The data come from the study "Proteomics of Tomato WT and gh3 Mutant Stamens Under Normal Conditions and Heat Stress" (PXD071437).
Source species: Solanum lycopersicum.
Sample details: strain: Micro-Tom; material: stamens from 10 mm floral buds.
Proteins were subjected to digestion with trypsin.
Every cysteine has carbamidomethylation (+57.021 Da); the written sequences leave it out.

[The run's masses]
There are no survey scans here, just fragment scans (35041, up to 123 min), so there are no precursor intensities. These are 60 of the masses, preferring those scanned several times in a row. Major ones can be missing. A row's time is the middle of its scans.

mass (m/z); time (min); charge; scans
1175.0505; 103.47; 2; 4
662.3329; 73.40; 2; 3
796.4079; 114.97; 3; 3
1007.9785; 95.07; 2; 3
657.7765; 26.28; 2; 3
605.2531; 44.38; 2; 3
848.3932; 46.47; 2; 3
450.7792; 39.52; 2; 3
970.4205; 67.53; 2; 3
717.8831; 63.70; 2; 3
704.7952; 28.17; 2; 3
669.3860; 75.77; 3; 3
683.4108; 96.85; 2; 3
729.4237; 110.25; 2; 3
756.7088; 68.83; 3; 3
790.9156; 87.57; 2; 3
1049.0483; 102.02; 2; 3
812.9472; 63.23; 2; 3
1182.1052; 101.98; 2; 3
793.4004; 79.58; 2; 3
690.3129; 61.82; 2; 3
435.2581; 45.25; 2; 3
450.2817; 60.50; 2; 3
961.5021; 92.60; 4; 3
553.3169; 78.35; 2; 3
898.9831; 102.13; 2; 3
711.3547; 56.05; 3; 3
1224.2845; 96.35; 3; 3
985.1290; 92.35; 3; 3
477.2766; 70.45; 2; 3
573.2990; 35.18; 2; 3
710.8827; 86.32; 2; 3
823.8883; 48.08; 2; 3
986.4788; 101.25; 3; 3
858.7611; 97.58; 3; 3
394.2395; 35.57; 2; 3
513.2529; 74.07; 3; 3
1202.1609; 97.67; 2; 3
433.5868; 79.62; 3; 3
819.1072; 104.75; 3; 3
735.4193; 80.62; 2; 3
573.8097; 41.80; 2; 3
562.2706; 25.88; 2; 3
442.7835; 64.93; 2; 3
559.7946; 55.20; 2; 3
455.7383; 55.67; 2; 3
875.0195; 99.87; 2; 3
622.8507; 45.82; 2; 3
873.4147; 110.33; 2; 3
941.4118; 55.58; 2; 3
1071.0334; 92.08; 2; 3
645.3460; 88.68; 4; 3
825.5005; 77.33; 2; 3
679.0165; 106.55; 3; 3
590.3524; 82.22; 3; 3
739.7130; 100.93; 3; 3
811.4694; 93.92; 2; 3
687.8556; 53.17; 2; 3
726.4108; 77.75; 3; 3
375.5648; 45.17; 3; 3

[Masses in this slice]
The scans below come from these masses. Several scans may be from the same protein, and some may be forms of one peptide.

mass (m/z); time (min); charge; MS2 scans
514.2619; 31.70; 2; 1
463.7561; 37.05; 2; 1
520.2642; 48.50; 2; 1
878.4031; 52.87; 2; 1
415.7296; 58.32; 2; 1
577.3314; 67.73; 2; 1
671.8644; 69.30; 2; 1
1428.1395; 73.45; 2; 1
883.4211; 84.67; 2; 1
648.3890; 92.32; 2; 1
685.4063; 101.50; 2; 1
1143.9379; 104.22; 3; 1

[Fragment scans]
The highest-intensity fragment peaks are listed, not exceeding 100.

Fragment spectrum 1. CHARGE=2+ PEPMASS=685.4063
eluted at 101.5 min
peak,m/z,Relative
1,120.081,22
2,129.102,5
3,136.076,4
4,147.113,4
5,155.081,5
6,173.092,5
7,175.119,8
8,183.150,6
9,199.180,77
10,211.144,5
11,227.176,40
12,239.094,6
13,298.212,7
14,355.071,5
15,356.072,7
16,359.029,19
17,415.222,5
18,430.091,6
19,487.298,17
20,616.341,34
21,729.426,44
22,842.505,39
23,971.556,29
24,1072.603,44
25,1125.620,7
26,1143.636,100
Fragment ions:
175.119: y1
487.298: y4
616.341: y5
729.426: y6
842.505: y7
971.556: y8
1072.603: y9
1143.636: y10
227.176: b2
298.212: b3
1125.620: y10-18
199.180: a2
155.081: int AT-18
173.092: int AT
Top hit: LIATEIIEALQR
Estimated probability: 99%

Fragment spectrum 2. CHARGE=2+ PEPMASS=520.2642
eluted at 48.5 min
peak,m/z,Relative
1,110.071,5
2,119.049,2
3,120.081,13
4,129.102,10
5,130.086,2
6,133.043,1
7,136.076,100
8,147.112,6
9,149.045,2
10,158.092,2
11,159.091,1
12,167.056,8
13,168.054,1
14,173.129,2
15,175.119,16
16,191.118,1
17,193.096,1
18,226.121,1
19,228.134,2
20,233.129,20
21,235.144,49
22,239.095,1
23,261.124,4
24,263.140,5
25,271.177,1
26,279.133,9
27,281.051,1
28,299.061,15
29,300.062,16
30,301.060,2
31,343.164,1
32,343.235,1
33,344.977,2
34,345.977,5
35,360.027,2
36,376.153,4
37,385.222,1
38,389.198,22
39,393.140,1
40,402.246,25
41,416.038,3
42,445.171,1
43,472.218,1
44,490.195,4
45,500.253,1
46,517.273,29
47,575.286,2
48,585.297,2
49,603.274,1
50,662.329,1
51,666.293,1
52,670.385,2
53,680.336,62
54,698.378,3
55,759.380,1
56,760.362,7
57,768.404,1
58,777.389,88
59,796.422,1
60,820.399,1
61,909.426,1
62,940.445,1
Fragment ions:
175.119: y1
402.246: y3
517.273: y4
680.336: y5
777.389: y6
389.198: y6^2
940.445: y7
263.140: b2
158.092: y1-17
271.177: y2-17
385.222: y3-17
662.329: y5-18
759.380: y6-18
760.362: y6-17
235.144: a2
228.134: int NL
233.129: int YP-28
261.124: int YP
343.164: int DNL
376.153: int PYD
393.140: int YDN
490.195: int PYDN
603.274: int PYDNL
136.076: Imm-Y
Top hit: VYPYDNLR
Estimated probability: 99%

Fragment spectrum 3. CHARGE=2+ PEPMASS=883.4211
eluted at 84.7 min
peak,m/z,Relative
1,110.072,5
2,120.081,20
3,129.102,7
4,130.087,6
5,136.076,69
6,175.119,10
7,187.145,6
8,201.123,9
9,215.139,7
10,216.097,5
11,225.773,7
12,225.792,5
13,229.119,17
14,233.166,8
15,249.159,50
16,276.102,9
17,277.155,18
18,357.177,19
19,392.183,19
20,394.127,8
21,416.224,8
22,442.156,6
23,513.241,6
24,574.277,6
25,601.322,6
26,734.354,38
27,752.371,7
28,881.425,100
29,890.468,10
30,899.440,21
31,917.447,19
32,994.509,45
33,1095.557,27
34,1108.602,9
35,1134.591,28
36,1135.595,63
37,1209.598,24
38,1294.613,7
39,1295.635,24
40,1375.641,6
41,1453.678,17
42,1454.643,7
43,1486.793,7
Fragment ions: -
Top hit: no peptide assigned

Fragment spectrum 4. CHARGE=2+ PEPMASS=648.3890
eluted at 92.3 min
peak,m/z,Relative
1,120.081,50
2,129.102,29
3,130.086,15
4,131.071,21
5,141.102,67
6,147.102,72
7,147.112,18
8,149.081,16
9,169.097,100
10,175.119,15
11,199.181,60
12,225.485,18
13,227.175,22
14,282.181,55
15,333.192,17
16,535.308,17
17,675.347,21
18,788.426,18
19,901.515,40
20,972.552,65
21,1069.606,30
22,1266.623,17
Fragment ions:
147.112: y1
333.192: y2
675.347: y6
788.426: y7
901.515: y8
972.552: y9
1069.606: y10
535.308: y10^2
227.175: b2
129.102: y1-18
130.086: y1-17
199.181: a2
141.102: int PA-28
169.097: int PA
282.181: int IPA
Top hit: IIPALLADGVWK
Estimated probability: 99%

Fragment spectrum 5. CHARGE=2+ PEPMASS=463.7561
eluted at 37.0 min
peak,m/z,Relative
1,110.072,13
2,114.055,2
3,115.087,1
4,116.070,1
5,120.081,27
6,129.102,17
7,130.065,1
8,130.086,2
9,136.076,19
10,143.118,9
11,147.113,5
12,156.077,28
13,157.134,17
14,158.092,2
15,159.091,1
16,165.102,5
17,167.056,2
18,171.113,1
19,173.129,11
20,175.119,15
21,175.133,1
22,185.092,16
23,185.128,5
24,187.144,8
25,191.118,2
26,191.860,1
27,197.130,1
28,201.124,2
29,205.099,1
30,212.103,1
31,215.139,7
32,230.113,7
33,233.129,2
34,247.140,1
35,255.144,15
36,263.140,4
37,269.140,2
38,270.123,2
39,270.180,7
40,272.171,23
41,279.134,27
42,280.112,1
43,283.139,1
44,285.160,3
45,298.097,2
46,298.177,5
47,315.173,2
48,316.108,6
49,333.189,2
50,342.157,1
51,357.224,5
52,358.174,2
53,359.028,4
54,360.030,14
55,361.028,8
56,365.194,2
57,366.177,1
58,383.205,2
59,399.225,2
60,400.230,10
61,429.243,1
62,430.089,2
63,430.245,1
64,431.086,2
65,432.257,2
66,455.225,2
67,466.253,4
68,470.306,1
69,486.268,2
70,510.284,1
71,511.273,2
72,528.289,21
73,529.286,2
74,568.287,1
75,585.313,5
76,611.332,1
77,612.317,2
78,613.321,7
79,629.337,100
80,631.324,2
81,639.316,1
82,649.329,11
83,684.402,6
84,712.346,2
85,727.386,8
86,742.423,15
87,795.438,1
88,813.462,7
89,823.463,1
Fragment ions:
175.119: y1
272.171: y2
400.230: y3
528.289: y4
629.337: y5
315.173: y5^2
742.423: y6
813.462: y7
114.055: b1
185.092: b2
298.177: b3
399.225: b4
158.092: y1-17
255.144: y2-17
383.205: y3-17
611.332: y5-18
612.317: y5-17
270.180: a3
157.134: int AI-28
185.128: int AI
187.144: int IT-28
197.130: int IT-18
212.103: int TQ-18
215.139: int IT
230.113: int TQ
358.174: int TQQ
455.225: int TQQP
Top hit: [Acetyl]-AAITQQPR
Estimated probability: 99%

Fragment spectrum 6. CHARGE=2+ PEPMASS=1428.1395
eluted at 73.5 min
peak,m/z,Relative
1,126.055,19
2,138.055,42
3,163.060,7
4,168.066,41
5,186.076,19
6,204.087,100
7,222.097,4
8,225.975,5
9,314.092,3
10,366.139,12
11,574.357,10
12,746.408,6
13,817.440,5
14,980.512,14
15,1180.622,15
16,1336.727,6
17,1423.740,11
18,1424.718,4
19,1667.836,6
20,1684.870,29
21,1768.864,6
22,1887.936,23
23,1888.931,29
Fragment ions: -
Top hit: unknown

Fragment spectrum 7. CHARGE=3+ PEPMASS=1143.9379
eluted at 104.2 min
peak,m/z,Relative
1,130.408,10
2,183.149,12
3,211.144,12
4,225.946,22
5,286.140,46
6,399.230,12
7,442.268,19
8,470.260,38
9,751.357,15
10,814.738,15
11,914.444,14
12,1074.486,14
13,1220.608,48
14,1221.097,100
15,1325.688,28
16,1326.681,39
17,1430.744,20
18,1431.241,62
Fragment ions:
1325.688: y11
1220.608: y23^2
1430.744: y27^2
286.140: b3
399.230: b4
470.260: b5
442.268: a5
1326.681: y11 M+1
1431.241: y27^2 M+1
Top hit: DVALAVPLPLPPTSSSSSSSPLPTPLHFSELER isolated at M+1
Estimated probability: 60%
Competing matches: none of these, 40%

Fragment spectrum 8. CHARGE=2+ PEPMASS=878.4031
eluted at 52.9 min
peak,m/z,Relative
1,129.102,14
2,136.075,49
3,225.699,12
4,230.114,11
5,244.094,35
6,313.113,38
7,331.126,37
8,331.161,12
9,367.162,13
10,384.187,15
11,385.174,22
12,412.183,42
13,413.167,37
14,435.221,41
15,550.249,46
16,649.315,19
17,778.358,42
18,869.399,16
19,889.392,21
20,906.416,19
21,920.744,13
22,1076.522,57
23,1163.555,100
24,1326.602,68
Fragment ions:
435.221: y4
550.249: y5
649.315: y6
778.358: y7
906.416: y8
1076.522: y10
1163.555: y11
244.094: b2
331.126: b3
129.102: y1-18
331.161: y3-17
889.392: y8-17
313.113: b3-18
412.183: b4-18
413.167: b4-17
869.399: p-18^2
136.075: Imm-Y
Top hit: QDSVYSGLQEVDSNSK
Estimated probability: 99%

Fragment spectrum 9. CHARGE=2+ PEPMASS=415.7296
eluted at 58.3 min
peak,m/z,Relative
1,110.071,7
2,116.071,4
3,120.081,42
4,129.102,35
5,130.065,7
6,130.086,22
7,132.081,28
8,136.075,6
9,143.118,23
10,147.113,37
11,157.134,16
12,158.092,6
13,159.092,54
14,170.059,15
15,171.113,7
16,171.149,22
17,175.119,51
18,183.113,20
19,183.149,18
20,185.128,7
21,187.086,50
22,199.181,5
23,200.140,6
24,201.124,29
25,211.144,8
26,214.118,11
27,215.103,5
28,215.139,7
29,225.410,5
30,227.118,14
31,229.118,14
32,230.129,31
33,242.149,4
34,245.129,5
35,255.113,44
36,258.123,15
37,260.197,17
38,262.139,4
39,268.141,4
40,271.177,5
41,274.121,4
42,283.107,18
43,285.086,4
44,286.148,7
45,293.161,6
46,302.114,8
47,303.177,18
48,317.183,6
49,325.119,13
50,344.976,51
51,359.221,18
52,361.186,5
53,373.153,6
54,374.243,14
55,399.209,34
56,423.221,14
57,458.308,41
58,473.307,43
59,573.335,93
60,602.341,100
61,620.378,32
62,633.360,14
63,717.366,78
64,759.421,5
Fragment ions:
175.119: y1
458.308: y4
573.335: y5
759.421: y6
258.123: b2
373.153: b3
158.092: y1-17
271.177: y2-17
230.129: a2
159.092: Imm-W
Top hit: AWDVALR
Estimated probability: 85%
Competing matches: none of these, 15%

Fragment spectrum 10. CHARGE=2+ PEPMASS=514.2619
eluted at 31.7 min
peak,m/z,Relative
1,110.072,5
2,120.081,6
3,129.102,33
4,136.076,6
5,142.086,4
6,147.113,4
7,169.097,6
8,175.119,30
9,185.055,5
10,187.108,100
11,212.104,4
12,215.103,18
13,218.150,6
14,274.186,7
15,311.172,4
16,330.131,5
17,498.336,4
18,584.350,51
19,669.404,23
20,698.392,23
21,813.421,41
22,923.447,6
Fragment ions:
175.119: y1
274.186: y2
584.350: y5
698.392: y6
813.421: y7
215.103: b2
330.131: b3
187.108: a2
212.104: int NP
311.172: int PNV
Top hit: DVDNPNVVR
Estimated probability: 99%

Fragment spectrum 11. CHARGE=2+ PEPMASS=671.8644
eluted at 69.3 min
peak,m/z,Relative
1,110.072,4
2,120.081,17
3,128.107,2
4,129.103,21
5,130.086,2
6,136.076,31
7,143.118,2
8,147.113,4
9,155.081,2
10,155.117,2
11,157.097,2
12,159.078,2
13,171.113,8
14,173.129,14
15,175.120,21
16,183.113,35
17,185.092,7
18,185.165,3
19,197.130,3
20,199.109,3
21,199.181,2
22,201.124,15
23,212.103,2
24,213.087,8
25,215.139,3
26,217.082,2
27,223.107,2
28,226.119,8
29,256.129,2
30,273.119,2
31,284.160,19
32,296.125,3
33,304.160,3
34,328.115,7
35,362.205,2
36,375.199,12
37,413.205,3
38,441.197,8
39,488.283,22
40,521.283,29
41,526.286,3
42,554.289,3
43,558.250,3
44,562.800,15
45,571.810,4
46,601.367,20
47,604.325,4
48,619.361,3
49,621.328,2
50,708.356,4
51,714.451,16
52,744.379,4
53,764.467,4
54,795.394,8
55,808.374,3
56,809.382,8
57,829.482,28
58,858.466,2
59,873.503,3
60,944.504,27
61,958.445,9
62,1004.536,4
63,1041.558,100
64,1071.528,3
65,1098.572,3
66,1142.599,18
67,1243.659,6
Fragment ions:
175.120: y1
304.160: y2
375.199: y3
488.283: y4
601.367: y5
714.451: y6
829.482: y7
944.504: y8
1041.558: y9
521.283: y9^2
1142.599: y10
571.810: y10^2
1243.659: y11
201.124: b2
562.800: y10-18^2
183.113: b2-18
284.160: b3-18
173.129: a2
171.113: int TP-28
185.092: int PD-28
199.109: int TP
213.087: int PD
328.115: int PDD
441.197: int PDDL
Top hit: VTTPDDLLLAER
Estimated probability: 99%

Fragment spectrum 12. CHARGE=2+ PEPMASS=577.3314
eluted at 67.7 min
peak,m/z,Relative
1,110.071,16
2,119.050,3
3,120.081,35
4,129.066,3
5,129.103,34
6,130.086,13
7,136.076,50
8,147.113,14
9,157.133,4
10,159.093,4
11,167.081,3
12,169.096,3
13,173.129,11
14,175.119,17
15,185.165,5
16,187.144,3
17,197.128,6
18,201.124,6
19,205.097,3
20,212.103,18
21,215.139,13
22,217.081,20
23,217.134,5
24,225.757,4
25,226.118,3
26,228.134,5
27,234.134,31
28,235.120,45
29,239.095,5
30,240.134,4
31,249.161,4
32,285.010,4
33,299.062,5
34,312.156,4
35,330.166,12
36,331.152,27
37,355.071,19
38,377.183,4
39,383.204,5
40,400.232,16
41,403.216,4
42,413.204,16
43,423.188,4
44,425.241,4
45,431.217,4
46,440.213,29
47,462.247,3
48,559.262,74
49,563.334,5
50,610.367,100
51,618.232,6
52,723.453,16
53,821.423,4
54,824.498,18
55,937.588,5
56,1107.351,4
Fragment ions:
175.119: y1
400.232: y3
610.367: y5
723.453: y6
824.498: y7
937.588: y8
217.081: b2
330.166: b3
431.217: b4
383.204: y3-17
312.156: b3-18
413.204: b4-18
403.216: a4
Top hit: TDLTLPLPQR
Estimated probability: 99%

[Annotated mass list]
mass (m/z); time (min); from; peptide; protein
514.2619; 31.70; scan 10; DVDNPNVVR; LeMKK2
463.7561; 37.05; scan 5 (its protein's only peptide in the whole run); [Acetyl]-AAITQQPR; Small ribosomal subunit protein uS2 (A0A3Q7FEB3) (rests on one peptide)
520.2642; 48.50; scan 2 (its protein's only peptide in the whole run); VYPYDNLR; NADH dehydrogenase [ubiquinone] 1 beta subcomplex subunit 8, mitochondrial (A0A3Q7HUZ2) (rests on one peptide)
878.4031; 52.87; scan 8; QDSVYSGLQEVDSNSK; 2-C-methyl-D-erythritol 4-phosphate cytidylyltransferase, chloroplastic (A0A3Q7ER22)
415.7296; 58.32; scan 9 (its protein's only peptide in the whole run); AWDVALR; FKBP20-1 (rests on one peptide)
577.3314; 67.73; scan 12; TDLTLPLPQR; LeMKK2
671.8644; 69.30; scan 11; VTTPDDLLLAER; 2-C-methyl-D-erythritol 4-phosphate cytidylyltransferase, chloroplastic (A0A3Q7ER22)
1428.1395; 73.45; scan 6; unlabelled; -
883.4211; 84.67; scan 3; unlabelled; -
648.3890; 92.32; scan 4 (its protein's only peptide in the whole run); IIPALLADGVWK; DNA ligase (A0A3Q7IYP1) (rests on one peptide)
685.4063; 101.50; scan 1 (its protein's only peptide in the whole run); LIATEIIEALQR; Peptidase M48 domain-containing protein (A0A3Q7FFV2) (rests on one peptide)
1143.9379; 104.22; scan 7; DVALAVPLPLPPTSSSSSSSPLPTPLHFSELER isolated at M+1 (uncertain); LeMKK2, if the peptide is right

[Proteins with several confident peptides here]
- Scans 8 and 11: 2 peptides of 2-C-methyl-D-erythritol 4-phosphate cytidylyltransferase, chloroplastic (A0A3Q7ER22). These scans cover residues 162-177 and 296-307 of its 314 residues.
- Scans 10 and 12: 2 peptides of mitogen-activated protein kinase kinase (LeMKK2, Q66MH8). These scans cover residues 30-39 and 122-130 of its 359 residues. Scan 7 may belong here too.